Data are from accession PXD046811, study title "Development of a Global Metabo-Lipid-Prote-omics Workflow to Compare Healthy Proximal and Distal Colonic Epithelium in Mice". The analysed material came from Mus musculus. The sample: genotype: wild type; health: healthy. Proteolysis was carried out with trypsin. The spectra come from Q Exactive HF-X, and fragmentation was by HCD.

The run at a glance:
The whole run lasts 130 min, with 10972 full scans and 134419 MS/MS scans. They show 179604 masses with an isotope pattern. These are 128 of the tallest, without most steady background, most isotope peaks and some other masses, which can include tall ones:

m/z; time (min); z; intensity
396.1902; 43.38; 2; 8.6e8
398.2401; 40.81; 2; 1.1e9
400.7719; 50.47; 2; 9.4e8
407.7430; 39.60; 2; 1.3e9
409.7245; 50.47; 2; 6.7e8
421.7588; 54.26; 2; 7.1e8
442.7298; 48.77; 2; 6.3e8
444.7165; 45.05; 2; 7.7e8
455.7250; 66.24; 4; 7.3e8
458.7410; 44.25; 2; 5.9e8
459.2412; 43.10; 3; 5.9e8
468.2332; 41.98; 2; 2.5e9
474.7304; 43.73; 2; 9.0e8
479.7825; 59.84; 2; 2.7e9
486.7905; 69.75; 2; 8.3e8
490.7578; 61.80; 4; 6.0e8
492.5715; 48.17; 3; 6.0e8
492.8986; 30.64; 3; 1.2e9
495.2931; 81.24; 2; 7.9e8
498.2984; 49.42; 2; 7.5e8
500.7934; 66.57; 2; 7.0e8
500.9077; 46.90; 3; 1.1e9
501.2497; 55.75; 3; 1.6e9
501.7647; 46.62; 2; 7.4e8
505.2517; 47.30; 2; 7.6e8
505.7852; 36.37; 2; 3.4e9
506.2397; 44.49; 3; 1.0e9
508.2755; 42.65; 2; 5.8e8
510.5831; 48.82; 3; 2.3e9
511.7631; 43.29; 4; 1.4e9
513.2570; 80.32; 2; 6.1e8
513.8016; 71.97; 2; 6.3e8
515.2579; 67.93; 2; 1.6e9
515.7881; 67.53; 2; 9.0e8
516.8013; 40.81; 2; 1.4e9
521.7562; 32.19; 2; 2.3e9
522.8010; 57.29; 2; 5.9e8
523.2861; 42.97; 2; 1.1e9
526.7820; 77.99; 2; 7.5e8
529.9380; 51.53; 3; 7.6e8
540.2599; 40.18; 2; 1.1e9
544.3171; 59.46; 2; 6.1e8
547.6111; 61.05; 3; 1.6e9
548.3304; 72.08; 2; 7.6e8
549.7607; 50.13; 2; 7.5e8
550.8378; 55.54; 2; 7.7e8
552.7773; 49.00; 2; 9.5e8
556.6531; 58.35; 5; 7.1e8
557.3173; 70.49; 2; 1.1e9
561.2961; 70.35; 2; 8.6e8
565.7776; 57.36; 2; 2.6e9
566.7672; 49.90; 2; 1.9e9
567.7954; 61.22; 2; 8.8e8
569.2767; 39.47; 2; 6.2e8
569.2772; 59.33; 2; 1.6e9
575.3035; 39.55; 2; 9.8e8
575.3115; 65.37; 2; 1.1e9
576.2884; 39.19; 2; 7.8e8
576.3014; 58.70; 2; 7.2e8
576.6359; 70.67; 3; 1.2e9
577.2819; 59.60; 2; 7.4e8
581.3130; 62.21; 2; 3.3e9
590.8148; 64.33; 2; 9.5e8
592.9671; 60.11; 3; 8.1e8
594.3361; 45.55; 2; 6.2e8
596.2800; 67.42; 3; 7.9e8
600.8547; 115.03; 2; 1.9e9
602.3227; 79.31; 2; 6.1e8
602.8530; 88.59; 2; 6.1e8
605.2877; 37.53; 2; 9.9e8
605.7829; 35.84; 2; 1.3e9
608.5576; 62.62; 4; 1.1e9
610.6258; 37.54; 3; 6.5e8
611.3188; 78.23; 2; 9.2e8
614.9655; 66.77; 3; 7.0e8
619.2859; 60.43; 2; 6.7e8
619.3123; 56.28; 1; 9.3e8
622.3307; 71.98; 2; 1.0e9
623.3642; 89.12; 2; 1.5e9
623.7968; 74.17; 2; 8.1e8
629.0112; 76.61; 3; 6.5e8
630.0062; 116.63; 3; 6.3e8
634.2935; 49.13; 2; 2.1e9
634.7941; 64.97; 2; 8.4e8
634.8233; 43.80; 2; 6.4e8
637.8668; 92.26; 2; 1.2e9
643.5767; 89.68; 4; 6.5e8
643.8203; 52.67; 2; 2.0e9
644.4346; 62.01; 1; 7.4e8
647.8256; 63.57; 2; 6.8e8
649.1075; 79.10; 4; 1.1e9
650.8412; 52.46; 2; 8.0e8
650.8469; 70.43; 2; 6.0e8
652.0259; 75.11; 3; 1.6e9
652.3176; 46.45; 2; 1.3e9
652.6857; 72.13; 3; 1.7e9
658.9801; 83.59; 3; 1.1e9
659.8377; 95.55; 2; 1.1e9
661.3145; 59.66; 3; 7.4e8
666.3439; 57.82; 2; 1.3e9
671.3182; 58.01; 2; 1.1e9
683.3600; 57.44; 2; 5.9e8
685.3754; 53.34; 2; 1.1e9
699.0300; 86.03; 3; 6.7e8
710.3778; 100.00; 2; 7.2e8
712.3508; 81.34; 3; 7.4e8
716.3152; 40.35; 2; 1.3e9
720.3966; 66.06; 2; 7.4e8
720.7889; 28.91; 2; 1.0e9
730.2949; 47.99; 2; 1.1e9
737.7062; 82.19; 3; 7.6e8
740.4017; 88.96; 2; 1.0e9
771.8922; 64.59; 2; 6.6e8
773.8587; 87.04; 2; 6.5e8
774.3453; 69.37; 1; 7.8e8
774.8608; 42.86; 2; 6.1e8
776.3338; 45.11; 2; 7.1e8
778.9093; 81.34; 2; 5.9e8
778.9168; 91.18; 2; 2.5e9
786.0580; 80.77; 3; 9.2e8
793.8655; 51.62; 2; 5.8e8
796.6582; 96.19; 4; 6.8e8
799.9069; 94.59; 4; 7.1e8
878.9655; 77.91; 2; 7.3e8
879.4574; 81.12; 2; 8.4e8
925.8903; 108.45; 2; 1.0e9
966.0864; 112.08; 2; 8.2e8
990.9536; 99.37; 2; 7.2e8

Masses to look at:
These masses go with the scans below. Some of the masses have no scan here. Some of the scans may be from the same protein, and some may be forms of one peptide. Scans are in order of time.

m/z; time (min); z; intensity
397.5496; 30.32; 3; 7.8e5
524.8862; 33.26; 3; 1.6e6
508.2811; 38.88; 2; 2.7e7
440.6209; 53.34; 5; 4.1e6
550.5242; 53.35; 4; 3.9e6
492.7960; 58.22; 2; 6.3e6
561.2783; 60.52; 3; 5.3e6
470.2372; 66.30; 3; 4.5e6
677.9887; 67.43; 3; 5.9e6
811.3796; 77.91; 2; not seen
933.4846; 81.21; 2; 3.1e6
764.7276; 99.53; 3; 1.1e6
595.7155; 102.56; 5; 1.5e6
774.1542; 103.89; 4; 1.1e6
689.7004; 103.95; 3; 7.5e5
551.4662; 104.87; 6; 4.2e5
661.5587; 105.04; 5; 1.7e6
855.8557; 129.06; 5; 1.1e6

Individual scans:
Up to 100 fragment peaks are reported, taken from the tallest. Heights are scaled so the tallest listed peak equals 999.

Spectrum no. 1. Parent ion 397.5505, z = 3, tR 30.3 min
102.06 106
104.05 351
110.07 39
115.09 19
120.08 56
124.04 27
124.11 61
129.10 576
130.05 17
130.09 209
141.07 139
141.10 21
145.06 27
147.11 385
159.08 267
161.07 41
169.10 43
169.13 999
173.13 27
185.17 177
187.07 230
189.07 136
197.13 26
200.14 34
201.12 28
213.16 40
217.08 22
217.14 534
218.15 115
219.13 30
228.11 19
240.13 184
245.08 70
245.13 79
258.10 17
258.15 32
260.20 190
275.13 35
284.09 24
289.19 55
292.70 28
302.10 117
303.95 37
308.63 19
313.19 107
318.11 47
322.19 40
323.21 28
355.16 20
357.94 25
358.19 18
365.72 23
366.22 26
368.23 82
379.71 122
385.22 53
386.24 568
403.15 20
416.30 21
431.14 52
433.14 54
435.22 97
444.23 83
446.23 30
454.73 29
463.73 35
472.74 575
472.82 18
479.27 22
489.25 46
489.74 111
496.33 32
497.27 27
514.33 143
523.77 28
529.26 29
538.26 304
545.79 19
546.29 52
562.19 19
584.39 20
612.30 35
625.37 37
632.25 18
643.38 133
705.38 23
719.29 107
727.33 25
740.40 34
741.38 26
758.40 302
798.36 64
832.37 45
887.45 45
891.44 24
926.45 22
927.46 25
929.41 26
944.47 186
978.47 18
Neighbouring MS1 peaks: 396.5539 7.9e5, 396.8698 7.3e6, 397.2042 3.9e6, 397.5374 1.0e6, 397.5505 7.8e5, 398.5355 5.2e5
Fragment annotation: 147.11 y1 +K | 260.20 y2 +I | 705.38 y6 | 891.44 y8 +GE | 446.23 y8^2+ | 978.47 y9 +S | 489.74 y9^2+ | 546.29 y10^2+ +L | 213.16 b2 +VL | 129.10 y1-H2O | 130.09 y1-NH3 | 185.17 a2 | 102.06 imm. E
Possible peptides:
1. VLSGEDKSN[Deamidated]IK (55%)
Protein: Hemoglobin subunit alpha (Hba, P01942) (or a close relative), if the peptide is right

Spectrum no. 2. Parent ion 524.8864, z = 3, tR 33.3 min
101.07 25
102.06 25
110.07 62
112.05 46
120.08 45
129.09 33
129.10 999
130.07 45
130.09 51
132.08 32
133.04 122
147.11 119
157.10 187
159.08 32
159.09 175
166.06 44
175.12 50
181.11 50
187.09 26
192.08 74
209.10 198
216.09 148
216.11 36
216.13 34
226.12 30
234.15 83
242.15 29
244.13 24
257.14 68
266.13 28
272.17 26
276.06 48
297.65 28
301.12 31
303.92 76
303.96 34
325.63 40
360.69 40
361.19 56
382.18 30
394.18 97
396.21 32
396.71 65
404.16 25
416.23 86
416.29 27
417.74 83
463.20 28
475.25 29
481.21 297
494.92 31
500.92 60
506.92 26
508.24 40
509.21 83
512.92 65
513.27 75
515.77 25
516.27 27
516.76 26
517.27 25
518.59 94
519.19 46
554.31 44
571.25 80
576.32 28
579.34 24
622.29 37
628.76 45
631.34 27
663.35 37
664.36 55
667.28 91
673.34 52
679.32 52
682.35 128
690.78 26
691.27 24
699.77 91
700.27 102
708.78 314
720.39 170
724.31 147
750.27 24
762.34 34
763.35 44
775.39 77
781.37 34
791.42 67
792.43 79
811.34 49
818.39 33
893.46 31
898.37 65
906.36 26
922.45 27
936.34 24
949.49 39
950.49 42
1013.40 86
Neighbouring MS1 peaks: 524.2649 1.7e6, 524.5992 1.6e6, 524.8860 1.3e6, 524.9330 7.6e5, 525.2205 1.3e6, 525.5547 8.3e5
Fragment annotation: 147.11 y1 +K | 234.15 y2 +S | 394.18 y3 +C[Carbamidomethyl] | 481.21 y4 +S | 667.28 y5 +W | 724.31 y6 +G | 811.34 y7 +S | 898.37 y8 +S | 1013.40 y9 +D | 571.25 y10^2+ +K | 628.76 y11^2+ +D | 708.78 y12^2+ +C[Carbamidomethyl] | 157.10 b2 +GV | 906.36 b9 | 130.09 y1-NH3 | 216.13 y2-H2O | 463.20 y4-H2O | 325.63 y5-NH3^2+ | 699.77 y12-H2O^2+ | 700.27 y12-NH3^2+ | 129.10 a2 | 276.06 int(C[Carbamidomethyl]D) | 519.19 int(C[Carbamidomethyl]DKD) | 133.04 imm. C(cam) | 159.09 imm. W
Possible peptides:
1. GVC[Carbamidomethyl]DKDSSGWSC[Carbamidomethyl]SK (99%)
Protein: ATP-dependent RNA helicase DDX3Y (Ddx3y, Q62095)
Likely interfering peptide: AHGQDLGTAGSC[Carbamidomethyl]LRK/3 at m/z 524.26, with 209.10 b2 | 266.13 b3 | 509.21 b5 | 622.29 b6 | 679.32 b7 | 720.39 y6 | 791.42 y7 | 949.49 y9

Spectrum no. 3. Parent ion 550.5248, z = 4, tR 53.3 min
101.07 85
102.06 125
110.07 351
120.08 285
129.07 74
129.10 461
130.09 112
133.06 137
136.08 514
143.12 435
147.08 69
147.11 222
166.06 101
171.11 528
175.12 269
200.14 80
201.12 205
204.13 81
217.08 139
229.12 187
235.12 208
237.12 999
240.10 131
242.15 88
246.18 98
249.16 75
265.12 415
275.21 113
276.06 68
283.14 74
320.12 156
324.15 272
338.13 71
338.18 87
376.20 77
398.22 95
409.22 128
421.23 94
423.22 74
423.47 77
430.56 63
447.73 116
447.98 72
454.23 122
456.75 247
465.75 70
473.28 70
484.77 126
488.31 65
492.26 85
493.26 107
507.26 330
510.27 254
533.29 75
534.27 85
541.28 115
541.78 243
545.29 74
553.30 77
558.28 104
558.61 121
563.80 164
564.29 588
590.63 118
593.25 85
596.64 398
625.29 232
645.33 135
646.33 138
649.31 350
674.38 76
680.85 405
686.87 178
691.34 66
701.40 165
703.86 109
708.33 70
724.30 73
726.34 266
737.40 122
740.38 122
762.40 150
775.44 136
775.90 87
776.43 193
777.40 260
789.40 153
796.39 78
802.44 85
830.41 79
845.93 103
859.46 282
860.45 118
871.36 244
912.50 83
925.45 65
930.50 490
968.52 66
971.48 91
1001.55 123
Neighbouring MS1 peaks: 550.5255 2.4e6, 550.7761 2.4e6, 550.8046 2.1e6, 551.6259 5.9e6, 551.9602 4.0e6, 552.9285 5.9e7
Fragment annotation: 147.11 y1 +K | 204.13 y2 +G | 398.22 y4 +GH | 968.52 y10 | 484.77 y10^2+ | 553.30 y11^2+ +H | 703.86 y14^2+ +DVS | 777.40 y15^2+ +F | 845.93 y16^2+ +H | 564.29 y16^3+ | 596.64 y17^3+ +P | 447.73 y17^4+ | 265.12 b2 +TY | 129.10 y1-H2O | 130.09 y1-NH3 | 237.12 a2 | 101.07 imm. Q | 110.07 imm. H | 120.08 imm. F | 136.08 imm. Y | 447.98 y17^4+ isotope
Possible peptides:
1. TYFPHFDVSHGSAQVKGHGK (99%)
Protein: Hemoglobin subunit alpha (Hba, P01942) (or a close relative)
Likely interfering peptide: KRHEMPPHIYAITDTAYR/4 at m/z 550.54, with 175.12 y1 | 338.18 y2 | 409.22 y3 | 510.27 y4 | 625.29 y5 | 726.34 y6

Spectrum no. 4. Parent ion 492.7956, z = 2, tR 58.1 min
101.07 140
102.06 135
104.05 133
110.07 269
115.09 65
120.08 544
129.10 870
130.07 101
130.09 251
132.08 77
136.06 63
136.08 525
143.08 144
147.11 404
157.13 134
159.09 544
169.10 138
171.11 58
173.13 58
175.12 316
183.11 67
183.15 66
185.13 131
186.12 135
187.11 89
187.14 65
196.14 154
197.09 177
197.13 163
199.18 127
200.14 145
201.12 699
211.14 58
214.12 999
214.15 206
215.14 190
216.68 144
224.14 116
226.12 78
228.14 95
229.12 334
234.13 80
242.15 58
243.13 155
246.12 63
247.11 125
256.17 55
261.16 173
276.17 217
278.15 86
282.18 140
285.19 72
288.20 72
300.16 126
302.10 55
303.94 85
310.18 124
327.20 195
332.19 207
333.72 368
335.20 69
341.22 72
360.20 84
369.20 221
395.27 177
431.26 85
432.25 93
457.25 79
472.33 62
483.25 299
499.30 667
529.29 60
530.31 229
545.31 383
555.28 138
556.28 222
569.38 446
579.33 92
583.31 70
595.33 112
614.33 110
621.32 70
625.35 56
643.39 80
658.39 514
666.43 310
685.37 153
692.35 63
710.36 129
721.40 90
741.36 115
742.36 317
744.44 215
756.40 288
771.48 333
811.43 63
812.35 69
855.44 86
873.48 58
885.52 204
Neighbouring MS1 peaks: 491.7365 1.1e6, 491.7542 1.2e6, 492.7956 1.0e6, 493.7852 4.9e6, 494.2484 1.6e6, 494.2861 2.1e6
Fragment annotation: 147.11 y1 +K | 261.16 y2 +N | 332.19 y3 +A | 431.26 y4 +V | 545.31 y5 +N | 658.39 y6 +I | 771.48 y7 +I | 885.52 y8 +N | 214.12 b2 +VN | 327.20 b3 +I | 129.10 y1-H2O | 130.09 y1-NH3 | 197.09 b2-NH3 | 310.18 b3-NH3 | 186.12 a2 | 341.22 int(NII)
Possible peptides:
1. VNIINVANK (99%)
Protein: Eukaryotic translation initiation factor 2A (Eif2a, Q8BJW6)
Likely interfering peptide: LETLGIGQR/2 at m/z 493.79, with 175.12 y1 | 243.13 b2 | 360.20 y3 | 530.31 y5 | 643.39 y6 | 744.44 y7 | 873.48 y8

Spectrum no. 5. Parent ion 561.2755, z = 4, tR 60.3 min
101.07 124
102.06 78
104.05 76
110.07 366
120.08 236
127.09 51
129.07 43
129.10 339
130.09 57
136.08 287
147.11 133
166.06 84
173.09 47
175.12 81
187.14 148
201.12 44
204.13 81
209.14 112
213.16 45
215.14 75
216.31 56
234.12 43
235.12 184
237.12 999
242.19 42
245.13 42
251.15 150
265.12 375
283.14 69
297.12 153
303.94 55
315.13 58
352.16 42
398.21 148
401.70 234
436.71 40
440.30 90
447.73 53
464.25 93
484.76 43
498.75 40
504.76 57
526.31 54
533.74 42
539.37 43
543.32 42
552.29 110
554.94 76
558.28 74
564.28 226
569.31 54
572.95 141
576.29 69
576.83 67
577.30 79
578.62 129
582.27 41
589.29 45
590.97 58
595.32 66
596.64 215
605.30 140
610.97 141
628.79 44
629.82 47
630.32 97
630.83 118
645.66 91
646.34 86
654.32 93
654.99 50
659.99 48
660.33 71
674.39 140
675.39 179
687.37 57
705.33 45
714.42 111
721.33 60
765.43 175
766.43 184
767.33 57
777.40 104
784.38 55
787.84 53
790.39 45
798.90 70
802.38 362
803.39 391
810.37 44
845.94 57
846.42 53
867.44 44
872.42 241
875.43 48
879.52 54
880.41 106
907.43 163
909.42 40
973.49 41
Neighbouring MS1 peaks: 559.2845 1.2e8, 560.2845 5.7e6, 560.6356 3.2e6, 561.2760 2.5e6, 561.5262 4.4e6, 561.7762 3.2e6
Fragment annotation: nothing assigned
Possible peptides: no peptide assigned

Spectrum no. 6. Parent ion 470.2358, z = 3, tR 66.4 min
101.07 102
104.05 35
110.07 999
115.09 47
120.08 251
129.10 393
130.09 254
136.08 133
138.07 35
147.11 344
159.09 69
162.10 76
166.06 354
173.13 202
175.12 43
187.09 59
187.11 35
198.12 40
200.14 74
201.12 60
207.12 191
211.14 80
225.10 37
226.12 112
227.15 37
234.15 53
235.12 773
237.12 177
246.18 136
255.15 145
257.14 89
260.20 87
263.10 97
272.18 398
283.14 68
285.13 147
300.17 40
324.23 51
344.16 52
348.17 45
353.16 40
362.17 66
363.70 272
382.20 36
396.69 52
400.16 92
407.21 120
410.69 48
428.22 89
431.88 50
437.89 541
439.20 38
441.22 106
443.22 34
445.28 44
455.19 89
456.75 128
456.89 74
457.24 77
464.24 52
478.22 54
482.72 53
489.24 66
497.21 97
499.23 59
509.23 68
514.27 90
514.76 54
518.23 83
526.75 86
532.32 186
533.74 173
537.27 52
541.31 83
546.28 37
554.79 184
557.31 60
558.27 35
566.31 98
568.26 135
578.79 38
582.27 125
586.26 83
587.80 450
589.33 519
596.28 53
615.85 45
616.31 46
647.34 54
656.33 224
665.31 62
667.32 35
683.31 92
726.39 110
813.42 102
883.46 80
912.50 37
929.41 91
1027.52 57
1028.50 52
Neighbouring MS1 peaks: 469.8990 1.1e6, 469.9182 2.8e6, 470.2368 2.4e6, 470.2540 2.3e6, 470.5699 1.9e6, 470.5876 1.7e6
Fragment annotation: 147.11 y1 +K | 246.18 y2 +V | 445.28 y4 +AQ | 589.33 y6 +GS | 726.39 y7 +H | 363.70 y7^2+ | 813.42 y8 +S | 407.21 y8^2+ | 912.50 y9 +V | 456.75 y9^2+ | 1027.52 y10 +D | 587.80 y11^2+ +F | 656.33 y12^2+ +H | 437.89 y12^3+ | 235.12 b2 +PH | 497.21 b4 +FD | 596.28 b5 +V | 683.31 b6 +S | 410.69 b7^2+ +H | 439.20 b8^2+ +G | 482.72 b9^2+ +S | 518.23 b10^2+ +A | 582.27 b11^2+ +Q | 129.10 y1-H2O | 130.09 y1-NH3 | 578.79 y11-H2O^2+ | 665.31 b6-H2O | 509.23 b10-H2O^2+ | 207.12 a2 | 464.24 precursor-H2O^3+ | 187.11 int(VS) | 225.10 int(SH) | 257.14 int(HF-CO) | 263.10 int(FD) | 285.13 int(HF) | 344.16 int(GSAQ) | 353.16 int(HGSA) | 400.16 int(HFD) | 499.23 int(HFDV) | 101.07 imm. Q | 110.07 imm. H | 120.08 imm. F
Possible peptides:
1. PHFDVSHGSAQVK (99%)
Protein: Hemoglobin subunit alpha (Hba, P01942) (or a close relative)

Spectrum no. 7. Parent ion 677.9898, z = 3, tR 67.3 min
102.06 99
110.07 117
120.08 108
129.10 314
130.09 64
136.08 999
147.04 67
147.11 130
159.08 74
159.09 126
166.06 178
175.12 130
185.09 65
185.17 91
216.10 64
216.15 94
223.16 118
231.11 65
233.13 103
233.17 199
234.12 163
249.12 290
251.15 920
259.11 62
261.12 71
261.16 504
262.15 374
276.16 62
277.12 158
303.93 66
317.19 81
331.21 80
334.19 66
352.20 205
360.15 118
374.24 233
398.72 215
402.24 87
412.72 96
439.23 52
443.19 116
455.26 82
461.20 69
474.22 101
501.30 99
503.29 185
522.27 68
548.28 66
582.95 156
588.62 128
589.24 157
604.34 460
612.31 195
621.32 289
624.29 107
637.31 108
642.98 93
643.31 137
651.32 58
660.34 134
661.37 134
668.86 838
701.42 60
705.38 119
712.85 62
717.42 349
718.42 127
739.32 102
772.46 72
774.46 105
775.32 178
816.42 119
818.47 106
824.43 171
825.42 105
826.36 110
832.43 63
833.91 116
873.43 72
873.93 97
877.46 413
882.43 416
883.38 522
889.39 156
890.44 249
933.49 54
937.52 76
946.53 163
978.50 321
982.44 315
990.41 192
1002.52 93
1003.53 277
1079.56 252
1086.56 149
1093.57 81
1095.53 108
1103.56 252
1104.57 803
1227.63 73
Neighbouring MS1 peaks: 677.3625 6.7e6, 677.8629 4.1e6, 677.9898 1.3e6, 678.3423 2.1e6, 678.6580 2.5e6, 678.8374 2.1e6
Fragment annotation: nothing assigned
Possible peptides: not identified
A peptide near this m/z would explain some peaks: EFTTC[Carbamidomethyl]LTTAGVR/2 at m/z 678.34, with 175.12 y1 | 277.12 b2 | 331.21 y3 | 402.24 y4 | 503.29 y5 | 604.34 y6 | 717.42 y7 | 877.46 y8 | 978.50 y9 | 1079.56 y10

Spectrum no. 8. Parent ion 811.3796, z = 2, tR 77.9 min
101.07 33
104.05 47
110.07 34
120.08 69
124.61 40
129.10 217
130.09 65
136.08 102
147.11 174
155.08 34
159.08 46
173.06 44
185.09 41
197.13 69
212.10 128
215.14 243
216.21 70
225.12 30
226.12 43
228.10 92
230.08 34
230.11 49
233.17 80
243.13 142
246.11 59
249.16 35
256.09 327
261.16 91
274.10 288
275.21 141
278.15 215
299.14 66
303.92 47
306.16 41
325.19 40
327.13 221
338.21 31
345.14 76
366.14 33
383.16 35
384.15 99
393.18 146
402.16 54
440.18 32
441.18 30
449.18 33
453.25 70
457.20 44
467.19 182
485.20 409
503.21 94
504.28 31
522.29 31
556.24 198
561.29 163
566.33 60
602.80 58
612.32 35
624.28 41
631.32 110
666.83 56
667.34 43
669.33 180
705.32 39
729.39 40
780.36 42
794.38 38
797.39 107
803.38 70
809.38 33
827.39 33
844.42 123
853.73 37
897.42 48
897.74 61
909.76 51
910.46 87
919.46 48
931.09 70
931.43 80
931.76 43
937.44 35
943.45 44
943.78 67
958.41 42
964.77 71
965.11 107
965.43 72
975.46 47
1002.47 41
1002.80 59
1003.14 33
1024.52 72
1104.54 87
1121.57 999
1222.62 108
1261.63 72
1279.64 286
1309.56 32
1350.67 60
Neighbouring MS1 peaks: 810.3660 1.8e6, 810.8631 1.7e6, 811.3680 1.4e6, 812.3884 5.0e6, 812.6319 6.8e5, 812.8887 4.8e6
Fragment annotation: nothing assigned
Possible peptides: no reliable match

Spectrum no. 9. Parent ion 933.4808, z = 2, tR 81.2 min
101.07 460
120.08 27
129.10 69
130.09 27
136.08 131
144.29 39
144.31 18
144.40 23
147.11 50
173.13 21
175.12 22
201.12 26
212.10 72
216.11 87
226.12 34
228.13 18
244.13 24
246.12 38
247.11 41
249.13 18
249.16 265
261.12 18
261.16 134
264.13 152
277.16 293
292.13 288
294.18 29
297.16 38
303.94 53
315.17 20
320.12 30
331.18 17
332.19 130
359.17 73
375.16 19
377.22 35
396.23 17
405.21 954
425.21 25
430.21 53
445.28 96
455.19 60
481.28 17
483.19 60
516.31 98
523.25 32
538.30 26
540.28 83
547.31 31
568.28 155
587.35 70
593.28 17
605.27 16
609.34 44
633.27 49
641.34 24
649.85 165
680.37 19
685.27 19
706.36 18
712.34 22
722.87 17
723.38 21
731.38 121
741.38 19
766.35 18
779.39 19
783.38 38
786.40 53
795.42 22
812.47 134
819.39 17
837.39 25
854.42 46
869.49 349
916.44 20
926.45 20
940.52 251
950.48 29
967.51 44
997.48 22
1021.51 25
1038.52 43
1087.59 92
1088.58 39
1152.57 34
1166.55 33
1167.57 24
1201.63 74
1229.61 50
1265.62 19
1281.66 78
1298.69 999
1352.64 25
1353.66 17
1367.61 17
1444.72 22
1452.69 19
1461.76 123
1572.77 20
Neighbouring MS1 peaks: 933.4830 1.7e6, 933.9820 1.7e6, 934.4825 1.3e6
Fragment annotation: 147.11 y1 +K | 261.16 y2 +N | 332.19 y3 +A | 445.28 y4 +L | 516.31 y5 +A | 587.35 y6 +A | 812.47 y8 +PQ | 869.49 y9 +G | 940.52 y10 +A | 1087.59 y11 +F | 1201.63 y12 +N | 1298.69 y13 +P | 649.85 y13^2+ | 1461.76 y14 +Y | 731.38 y14^2+ | 277.16 b2 +LY | 405.21 b3 +Q | 568.28 b4 +Y | 926.45 b7 +PNF | 997.48 b8 +A | 129.10 y1-H2O | 130.09 y1-NH3 | 244.13 y2-NH3 | 315.17 y3-NH3 | 1281.66 y13-NH3 | 641.34 y13-NH3^2+ | 1444.72 y14-NH3 | 722.87 y14-NH3^2+ | 1572.77 y15-NH3 | 249.16 a2 | 377.22 a3 | 540.28 a4 | 212.10 int(PN) | 226.12 int(PQ) | 261.12 int(YP) | 264.13 int(YQ-CO) | 292.13 int(YQ) | 297.16 int(PQA) | 359.17 int(PNF) | 430.21 int(PNFA) | 455.19 int(YQY) | 481.28 int(PQAAL) | 101.07 imm. Q | 120.08 imm. F | 136.08 imm. Y
Possible peptides:
1. LYQYPNFAGPQAALANK (99%)
Protein: Eukaryotic translation initiation factor 2A (Eif2a, Q8BJW6)

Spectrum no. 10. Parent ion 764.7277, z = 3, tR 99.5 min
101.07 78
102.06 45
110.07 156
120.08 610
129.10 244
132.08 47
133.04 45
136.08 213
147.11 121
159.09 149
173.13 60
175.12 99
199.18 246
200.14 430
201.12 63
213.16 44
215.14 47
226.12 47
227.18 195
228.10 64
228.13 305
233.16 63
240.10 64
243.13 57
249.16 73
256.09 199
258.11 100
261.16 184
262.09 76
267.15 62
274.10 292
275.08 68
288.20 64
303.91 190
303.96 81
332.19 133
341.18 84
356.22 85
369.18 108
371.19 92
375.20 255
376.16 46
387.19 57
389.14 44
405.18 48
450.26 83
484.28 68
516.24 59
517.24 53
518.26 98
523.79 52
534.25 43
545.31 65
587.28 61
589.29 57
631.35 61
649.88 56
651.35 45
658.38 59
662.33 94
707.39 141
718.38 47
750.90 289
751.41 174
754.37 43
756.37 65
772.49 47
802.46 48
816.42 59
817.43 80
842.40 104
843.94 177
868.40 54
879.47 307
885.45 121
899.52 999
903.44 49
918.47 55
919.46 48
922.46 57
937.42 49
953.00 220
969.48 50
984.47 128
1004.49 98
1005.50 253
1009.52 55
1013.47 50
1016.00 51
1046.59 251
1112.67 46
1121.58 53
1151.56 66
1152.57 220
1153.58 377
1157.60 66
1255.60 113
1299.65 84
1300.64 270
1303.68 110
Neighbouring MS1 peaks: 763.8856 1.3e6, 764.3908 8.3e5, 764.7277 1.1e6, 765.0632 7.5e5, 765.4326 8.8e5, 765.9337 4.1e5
Fragment annotation: 147.11 y1 +K | 261.16 y2 +N | 332.19 y3 +A | 545.31 y5 +NV | 658.38 y6 +I | 1112.67 y10 | 649.88 y12^2+ +GE | 707.39 y13^2+ +N[Deamidated] | 750.90 y14^2+ +S | 843.94 y15^2+ +W | 879.47 y16^2+ +A | 953.00 y17^2+ +F | 1009.52 y18^2+ +L | 274.10 b3 +DGT | 387.19 b4 +L | 534.25 b5 +F | 1016.00 b19^2+ | 129.10 y1-H2O | 484.28 y9-NH3^2+ | 256.09 b3-H2O | 369.18 b4-H2O | 516.24 b5-H2O | 587.28 b6-H2O | 922.46 b17-NH3^2+ | 389.14 int(WSN[Deamidated]) | 102.06 imm. E | 120.08 imm. F | 159.09 imm. W
Possible peptides:
1. DGTLFAWSN[Deamidated]GEKVNIINVANK via the M+1 peak (90%)
Protein: Eukaryotic translation initiation factor 2A (Eif2a, Q8BJW6)

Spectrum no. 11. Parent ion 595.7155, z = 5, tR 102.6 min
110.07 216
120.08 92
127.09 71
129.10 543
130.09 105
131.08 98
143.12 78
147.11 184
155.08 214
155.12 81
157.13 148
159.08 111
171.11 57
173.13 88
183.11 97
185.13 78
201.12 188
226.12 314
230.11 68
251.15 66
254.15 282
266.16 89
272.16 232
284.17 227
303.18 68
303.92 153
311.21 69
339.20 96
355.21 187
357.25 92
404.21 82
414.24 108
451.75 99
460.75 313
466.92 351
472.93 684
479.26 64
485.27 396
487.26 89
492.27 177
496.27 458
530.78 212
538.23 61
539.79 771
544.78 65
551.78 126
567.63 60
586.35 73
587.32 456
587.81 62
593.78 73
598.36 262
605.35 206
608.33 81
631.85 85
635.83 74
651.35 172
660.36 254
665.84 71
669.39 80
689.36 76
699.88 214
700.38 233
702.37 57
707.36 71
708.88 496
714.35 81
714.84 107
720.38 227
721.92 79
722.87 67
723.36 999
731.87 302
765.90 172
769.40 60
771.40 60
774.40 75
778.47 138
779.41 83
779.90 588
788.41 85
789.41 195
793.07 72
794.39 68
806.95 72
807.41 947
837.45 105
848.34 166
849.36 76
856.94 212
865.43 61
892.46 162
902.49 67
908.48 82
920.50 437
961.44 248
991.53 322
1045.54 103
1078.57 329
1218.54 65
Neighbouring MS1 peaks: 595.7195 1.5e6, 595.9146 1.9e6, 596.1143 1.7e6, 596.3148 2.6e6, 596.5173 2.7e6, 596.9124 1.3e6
Fragment annotation: 147.11 y1 +K | 284.17 y2 +H | 355.21 y3 +A | 492.27 y4 +H | 605.35 y5 +L | 303.18 y5^2+ | 720.38 y6 +D | 807.41 y7 +S | 404.21 y7^2+ | 920.50 y8 +L | 460.75 y8^2+ | 991.53 y9 +A | 496.27 y9^2+ | 1078.57 y10 +S | 539.79 y10^2+ | 631.85 y12^2+ +AL | 660.36 y13^2+ +G | 708.88 y14^2+ +P | 472.93 y14^3+ | 793.07 y24^3+ | 414.24 b4 | 485.27 b5 +A | 598.36 b6 +L | 669.39 b7 +A | 837.45 b9 +N[Ammonia-loss]A | 908.48 b10 +A | 551.78 b12^2+ +GH | 608.33 b13^2+ +L | 665.84 b14^2+ +D | 723.36 b15^2+ +D | 779.90 b16^2+ +L | 856.94 b18^2+ +PG | 892.46 b19^2+ +A | 129.10 y1-H2O | 130.09 y1-NH3 | 266.16 y2-H2O | 702.37 y6-H2O | 789.41 y7-H2O | 902.49 y8-H2O | 451.75 y8-H2O^2+ | 487.26 y9-H2O^2+ | 530.78 y10-H2O^2+ | 587.32 y11-H2O^2+ | 651.35 y13-H2O^2+ | 699.88 y14-H2O^2+ | 714.35 b15-H2O^2+ | 714.84 b15-NH3^2+ | 127.09 int(PG-CO) | 131.08 int(SA-CO) | 143.12 int(VA-CO) | 155.08 int(PG) | 157.13 int(AL-CO) | 159.08 int(SA) | 171.11 int(VA) | 173.13 int(LS-CO) | 183.11 int(LS-H2O) | 185.13 int(AL) | 201.12 int(LS) | 226.12 int(PGA) | 251.15 int(HL) | 254.15 int(ALS-H2O) | 272.16 int(ALS) | 339.20 int(LPGA) | 110.07 imm. H | 700.38 y14-H2O^2+ isotope
Possible peptides:
1. KVADALAN[Ammonia-loss]AAGHLDDLPGALSALSDLHAHK (70%)
Protein: a variant or close relative of Hemoglobin subunit alpha (Hba, P01942), if the peptide is right

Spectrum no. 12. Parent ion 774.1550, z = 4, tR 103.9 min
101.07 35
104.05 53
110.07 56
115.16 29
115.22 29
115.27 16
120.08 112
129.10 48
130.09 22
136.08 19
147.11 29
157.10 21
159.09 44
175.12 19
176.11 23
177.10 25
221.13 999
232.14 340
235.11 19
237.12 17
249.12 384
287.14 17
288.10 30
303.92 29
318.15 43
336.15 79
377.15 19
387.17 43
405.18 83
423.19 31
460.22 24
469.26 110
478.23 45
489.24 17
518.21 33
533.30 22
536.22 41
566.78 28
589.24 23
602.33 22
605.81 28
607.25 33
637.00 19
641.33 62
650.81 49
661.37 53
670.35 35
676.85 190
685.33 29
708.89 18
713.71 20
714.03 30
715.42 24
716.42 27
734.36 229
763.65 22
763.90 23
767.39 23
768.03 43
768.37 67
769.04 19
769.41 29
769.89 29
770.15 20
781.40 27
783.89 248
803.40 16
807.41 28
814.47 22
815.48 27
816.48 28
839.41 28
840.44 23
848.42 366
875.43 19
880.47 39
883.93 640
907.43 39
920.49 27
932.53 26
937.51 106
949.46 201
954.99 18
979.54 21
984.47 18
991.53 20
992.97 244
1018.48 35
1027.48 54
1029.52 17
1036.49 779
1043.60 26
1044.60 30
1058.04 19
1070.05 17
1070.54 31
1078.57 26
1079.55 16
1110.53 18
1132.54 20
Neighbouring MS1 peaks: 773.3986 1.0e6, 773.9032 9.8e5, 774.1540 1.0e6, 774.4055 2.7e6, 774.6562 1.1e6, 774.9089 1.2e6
Fragment annotation: 147.11 y1 +K | 533.30 y5 | 670.35 y6 +H | 769.41 y7 +V | 840.44 y8 +A | 937.51 y9 +P | 469.26 y9^2+ | 803.40 y15^2+ | 1058.04 y20^2+ | 157.10 b1 +[Carbamyl]-L | 767.39 b6 | 880.47 b7 +L | 979.54 b8 +V | 954.99 b17^2+ | 637.00 b17^3+ | 130.09 y1-NH3 | 920.49 y9-NH3 | 1070.05 b19-H2O^2+ | 129.10 a1 | 769.89 precursor-NH3^4+ | 110.07 imm. H | 120.08 imm. F | 770.15 precursor-NH3^4+ isotope
Possible peptides:
1. [Carbamyl]-LLSHC[Carbamidomethyl]LLVTLASHHPADFTPAVHASLDK (30%)
Protein: Hemoglobin subunit alpha (Hba, P01942) (or a close relative), if the peptide is right

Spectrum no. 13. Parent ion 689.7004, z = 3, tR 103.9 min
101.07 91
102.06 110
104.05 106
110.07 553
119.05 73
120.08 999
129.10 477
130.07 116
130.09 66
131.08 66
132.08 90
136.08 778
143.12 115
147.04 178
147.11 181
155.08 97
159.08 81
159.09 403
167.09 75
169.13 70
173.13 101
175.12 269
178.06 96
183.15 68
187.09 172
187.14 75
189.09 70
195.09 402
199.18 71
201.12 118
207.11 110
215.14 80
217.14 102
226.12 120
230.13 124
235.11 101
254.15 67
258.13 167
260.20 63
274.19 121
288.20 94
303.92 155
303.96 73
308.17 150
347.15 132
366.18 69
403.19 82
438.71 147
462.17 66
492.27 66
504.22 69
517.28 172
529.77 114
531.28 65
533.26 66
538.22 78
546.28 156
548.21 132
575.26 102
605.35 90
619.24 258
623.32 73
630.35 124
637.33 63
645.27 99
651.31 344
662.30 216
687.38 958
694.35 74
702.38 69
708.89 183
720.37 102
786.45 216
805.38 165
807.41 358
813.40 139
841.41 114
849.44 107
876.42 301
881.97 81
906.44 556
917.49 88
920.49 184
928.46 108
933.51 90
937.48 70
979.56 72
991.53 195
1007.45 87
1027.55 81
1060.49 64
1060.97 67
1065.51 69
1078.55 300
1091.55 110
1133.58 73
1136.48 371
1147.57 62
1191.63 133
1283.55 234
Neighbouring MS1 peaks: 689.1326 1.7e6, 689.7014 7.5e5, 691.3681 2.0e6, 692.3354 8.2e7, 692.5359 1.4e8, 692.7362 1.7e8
Fragment annotation: 147.11 y1 +K | 492.27 y4 +HAH | 605.35 y5 +L | 720.37 y6 +D | 807.41 y7 +S | 920.49 y8 +L | 991.53 y9 +A | 1078.55 y10 +S | 708.89 y14^2+ | 195.09 b2 +GH | 308.17 b3 +L | 538.22 b5 +DD | 651.31 b6 +L | 805.38 b8 +PG | 403.19 b8^2+ | 876.42 b9 +A | 438.71 b9^2+ | 1147.57 b12 +LSA | 129.10 y1-H2O | 130.09 y1-NH3 | 702.38 y6-H2O | 531.28 y10-NH3^2+ | 529.77 b11-H2O^2+ | 167.09 a2 | 623.32 a6 | 226.12 int(PGA) | 366.18 int(HLD) | 110.07 imm. H
Possible peptides:
1. GHLDDLPGALSALSDLHAHK (90%)
Protein: Hemoglobin subunit alpha (Hba, P01942) (or a close relative)

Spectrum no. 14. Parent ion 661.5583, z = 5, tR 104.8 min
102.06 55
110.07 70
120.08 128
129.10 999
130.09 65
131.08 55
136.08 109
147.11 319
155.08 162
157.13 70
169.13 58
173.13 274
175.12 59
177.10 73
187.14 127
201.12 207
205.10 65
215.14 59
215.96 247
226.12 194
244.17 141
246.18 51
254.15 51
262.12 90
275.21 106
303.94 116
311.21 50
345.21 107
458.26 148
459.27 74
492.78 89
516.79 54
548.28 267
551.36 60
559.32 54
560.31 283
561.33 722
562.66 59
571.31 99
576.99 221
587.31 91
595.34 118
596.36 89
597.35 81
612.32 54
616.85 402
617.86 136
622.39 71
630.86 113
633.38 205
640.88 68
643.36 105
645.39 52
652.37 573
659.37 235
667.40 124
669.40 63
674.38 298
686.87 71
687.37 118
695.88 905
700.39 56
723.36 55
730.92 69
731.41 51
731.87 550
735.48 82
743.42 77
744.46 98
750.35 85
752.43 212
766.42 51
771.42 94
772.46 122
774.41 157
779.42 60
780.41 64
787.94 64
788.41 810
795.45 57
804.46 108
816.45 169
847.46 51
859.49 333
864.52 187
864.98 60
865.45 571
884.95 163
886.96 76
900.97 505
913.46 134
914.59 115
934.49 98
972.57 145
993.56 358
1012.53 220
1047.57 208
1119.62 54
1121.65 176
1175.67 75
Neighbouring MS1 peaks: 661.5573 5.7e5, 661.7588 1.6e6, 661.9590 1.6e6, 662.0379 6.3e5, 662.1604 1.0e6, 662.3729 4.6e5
Fragment annotation: 175.12 y1 +R | 596.36 y4 +HK[Carbamyl]L | 667.40 y5 +A | 804.46 y6 +H | 459.27 y7^2+ +L | 516.79 y8^2+ +D | 1119.62 y9 +S | 652.37 y11^2+ +AL | 695.88 y12^2+ +S | 752.43 y13^2+ +L | 787.94 y14^2+ +A | 816.45 y15^2+ +G | 864.98 y16^2+ +P | 576.99 y16^3+ | 669.40 b7 | 560.31 b12^2+ | 616.85 b13^2+ +L | 731.87 b15^2+ +DD | 788.41 b16^2+ +L | 865.45 b18^2+ +PG | 900.97 b19^2+ +A | 643.36 y11-H2O^2+ | 686.87 y12-H2O^2+ | 687.37 y12-NH3^2+ | 743.42 y13-H2O^2+ | 779.42 y14-NH3^2+ | 723.36 b15-NH3^2+ | 226.12 int(PGA) | 110.07 imm. H
Possible peptides:
1. KVADALANAAGHLDDLPGALSALSDLHAHK[Carbamyl]LR (85%)
Protein: a variant or close relative of Hemoglobin subunit alpha (Hba, P01942)

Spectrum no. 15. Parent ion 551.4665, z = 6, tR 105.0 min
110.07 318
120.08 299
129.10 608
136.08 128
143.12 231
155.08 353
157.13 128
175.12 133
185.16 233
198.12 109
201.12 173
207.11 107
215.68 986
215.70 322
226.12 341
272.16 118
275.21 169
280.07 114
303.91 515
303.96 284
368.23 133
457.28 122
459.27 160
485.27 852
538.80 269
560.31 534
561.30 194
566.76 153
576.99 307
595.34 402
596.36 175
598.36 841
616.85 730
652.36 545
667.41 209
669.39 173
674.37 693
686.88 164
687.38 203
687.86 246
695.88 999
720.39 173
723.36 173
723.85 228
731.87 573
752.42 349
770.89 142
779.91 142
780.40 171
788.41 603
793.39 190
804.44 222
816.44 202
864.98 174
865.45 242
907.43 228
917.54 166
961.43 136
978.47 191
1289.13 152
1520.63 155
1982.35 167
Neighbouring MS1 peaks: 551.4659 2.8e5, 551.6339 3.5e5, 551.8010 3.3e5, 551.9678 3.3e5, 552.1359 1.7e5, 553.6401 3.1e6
Same neutral mass as scan 14, in a different charge state and at about the same time. Shared peaks include that scan's y6, y7^2+, y11^2+, y12^2+, y13^2+, y15^2+, y16^2+ and y16^3+.
Fragment annotation: 175.12 y1 +R | 596.36 y4 +HK[Carbamyl]L | 667.41 y5 +A | 804.44 y6 +H | 917.54 y7 +L | 459.27 y7^2+ | 652.36 y11^2+ | 695.88 y12^2+ +S | 752.42 y13^2+ +L | 816.44 y15^2+ +GA | 864.98 y16^2+ +P | 576.99 y16^3+ | 485.27 b5 | 598.36 b6 +L | 669.39 b7 +A | 560.31 b12^2+ | 616.85 b13^2+ +L | 731.87 b15^2+ +DD | 788.41 b16^2+ +L | 865.45 b18^2+ +PG | 686.88 y12-H2O^2+ | 687.38 y12-NH3^2+ | 723.36 b15-NH3^2+ | 779.91 b16-NH3^2+ | 457.28 a5 | 155.08 int(PG) | 201.12 int(LS) | 226.12 int(PGA) | 110.07 imm. H | 780.40 b16-NH3^2+ isotope
Possible peptides:
1. KVADALANAAGHLDDLPGALSALSDLHAHK[Carbamyl]LR (90%)
Protein: a variant or close relative of Hemoglobin subunit alpha (Hba, P01942)

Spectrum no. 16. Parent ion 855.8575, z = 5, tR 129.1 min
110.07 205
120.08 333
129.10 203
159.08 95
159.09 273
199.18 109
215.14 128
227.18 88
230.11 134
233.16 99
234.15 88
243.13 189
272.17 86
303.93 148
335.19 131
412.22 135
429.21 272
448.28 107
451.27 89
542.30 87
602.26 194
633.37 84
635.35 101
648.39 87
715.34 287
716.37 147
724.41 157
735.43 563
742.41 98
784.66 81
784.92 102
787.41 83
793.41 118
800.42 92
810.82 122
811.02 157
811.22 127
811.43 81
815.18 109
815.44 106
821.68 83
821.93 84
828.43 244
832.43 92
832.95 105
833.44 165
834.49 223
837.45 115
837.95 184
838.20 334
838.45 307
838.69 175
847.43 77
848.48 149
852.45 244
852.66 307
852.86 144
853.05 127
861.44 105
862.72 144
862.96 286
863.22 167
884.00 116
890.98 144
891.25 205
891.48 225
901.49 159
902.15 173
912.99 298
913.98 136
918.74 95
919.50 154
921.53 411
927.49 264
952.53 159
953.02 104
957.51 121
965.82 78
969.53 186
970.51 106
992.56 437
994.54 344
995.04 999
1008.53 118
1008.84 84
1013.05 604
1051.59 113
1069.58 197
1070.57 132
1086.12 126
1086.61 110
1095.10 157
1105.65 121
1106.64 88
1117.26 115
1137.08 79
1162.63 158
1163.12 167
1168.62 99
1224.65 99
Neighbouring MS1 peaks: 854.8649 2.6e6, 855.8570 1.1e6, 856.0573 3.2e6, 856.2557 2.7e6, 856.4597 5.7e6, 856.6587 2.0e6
Fragment annotation: 234.15 y2 +SK | 335.19 y3 +T | 448.28 y4 +L | 648.39 y6 +TV | 735.43 y7 +S | 834.49 y8 +V | 921.53 y9 +S | 992.56 y10 +A | 1105.65 y11 +L | 848.48 y16^2+ | 884.00 y17^2+ +A | 952.53 y18^2+ +H | 635.35 y18^3+ | 1086.12 y21^2+ +PAV | 724.41 y21^3+ | 901.49 y26^3+ | 227.18 b2 +LL | 451.27 b4 +SH | 602.26 b5 +C[Trioxidation] | 715.34 b6 +L | 828.43 b7 +L | 927.49 b8 +V | 787.41 b14^2+ | 1137.08 b21^2+ | 965.82 b27^3+ | 1008.53 b28^3+ +K | 129.10 y1-H2O | 159.09 y3-H2O^2+ | 199.18 a2 | 852.45 precursor-NH3^5+ | 110.07 imm. H | 120.08 imm. F
Possible peptides:
1. LLSHC[Trioxidation]LLVTLASHHPADFTPAVHASLDKFLASVSTVLTSK (45%)
2. LLSHC[Trioxidation]LLVTLASHHPADFTPAVHASLDKFIASVSTVLTSK (45%)
Protein: Hemoglobin subunit alpha (Hba, P01942) (or a close relative)

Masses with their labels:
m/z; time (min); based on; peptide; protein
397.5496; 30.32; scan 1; VLSGEDKSN[Deamidated]IK (uncertain); Hba (or a close relative), if the peptide is right
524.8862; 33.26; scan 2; GVC[Carbamidomethyl]DKDSSGWSC[Carbamidomethyl]SK; Ddx3y
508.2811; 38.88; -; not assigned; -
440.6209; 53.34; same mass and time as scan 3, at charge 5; TYFPHFDVSHGSAQVKGHGK; Hba (or a close relative)
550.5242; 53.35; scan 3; TYFPHFDVSHGSAQVKGHGK; Hba (or a close relative)
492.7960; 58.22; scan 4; VNIINVANK; Eif2a
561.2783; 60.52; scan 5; not assigned; -
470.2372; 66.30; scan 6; PHFDVSHGSAQVK; Hba (or a close relative)
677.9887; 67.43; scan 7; not assigned; -
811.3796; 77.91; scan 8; not assigned; -
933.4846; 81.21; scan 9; LYQYPNFAGPQAALANK; Eif2a
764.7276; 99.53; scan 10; DGTLFAWSN[Deamidated]GEKVNIINVANK via the M+1 peak; Eif2a
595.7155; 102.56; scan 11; KVADALAN[Ammonia-loss]AAGHLDDLPGALSALSDLHAHK (uncertain); a variant or close relative of Hba, if the peptide is right
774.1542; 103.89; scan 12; [Carbamyl]-LLSHC[Carbamidomethyl]LLVTLASHHPADFTPAVHASLDK (only a guess); Hba (or a close relative), if the peptide is right
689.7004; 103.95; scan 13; GHLDDLPGALSALSDLHAHK; Hba (or a close relative)
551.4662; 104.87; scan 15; KVADALANAAGHLDDLPGALSALSDLHAHK[Carbamyl]LR; a variant or close relative of Hba
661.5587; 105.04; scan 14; KVADALANAAGHLDDLPGALSALSDLHAHK[Carbamyl]LR; a variant or close relative of Hba
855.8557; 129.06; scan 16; LLSHC[Trioxidation]LLVTLASHHPADFTPAVHASLDKFLASVSTVLTSK (I or L uncertain); Hba (or a close relative)

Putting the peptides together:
- Scans 3, 6, 13, 14, 15 and 16: 5 peptides of Hemoglobin subunit alpha (Hba, P01942) or of its close relatives. Scans 1, 11 and 12 may belong here too.
- Scans 4, 9 and 10: 3 peptides of Eukaryotic translation initiation factor 2A (Eif2a, Q8BJW6). These scans cover residues 47-67 and 200-216 of its 581 residues.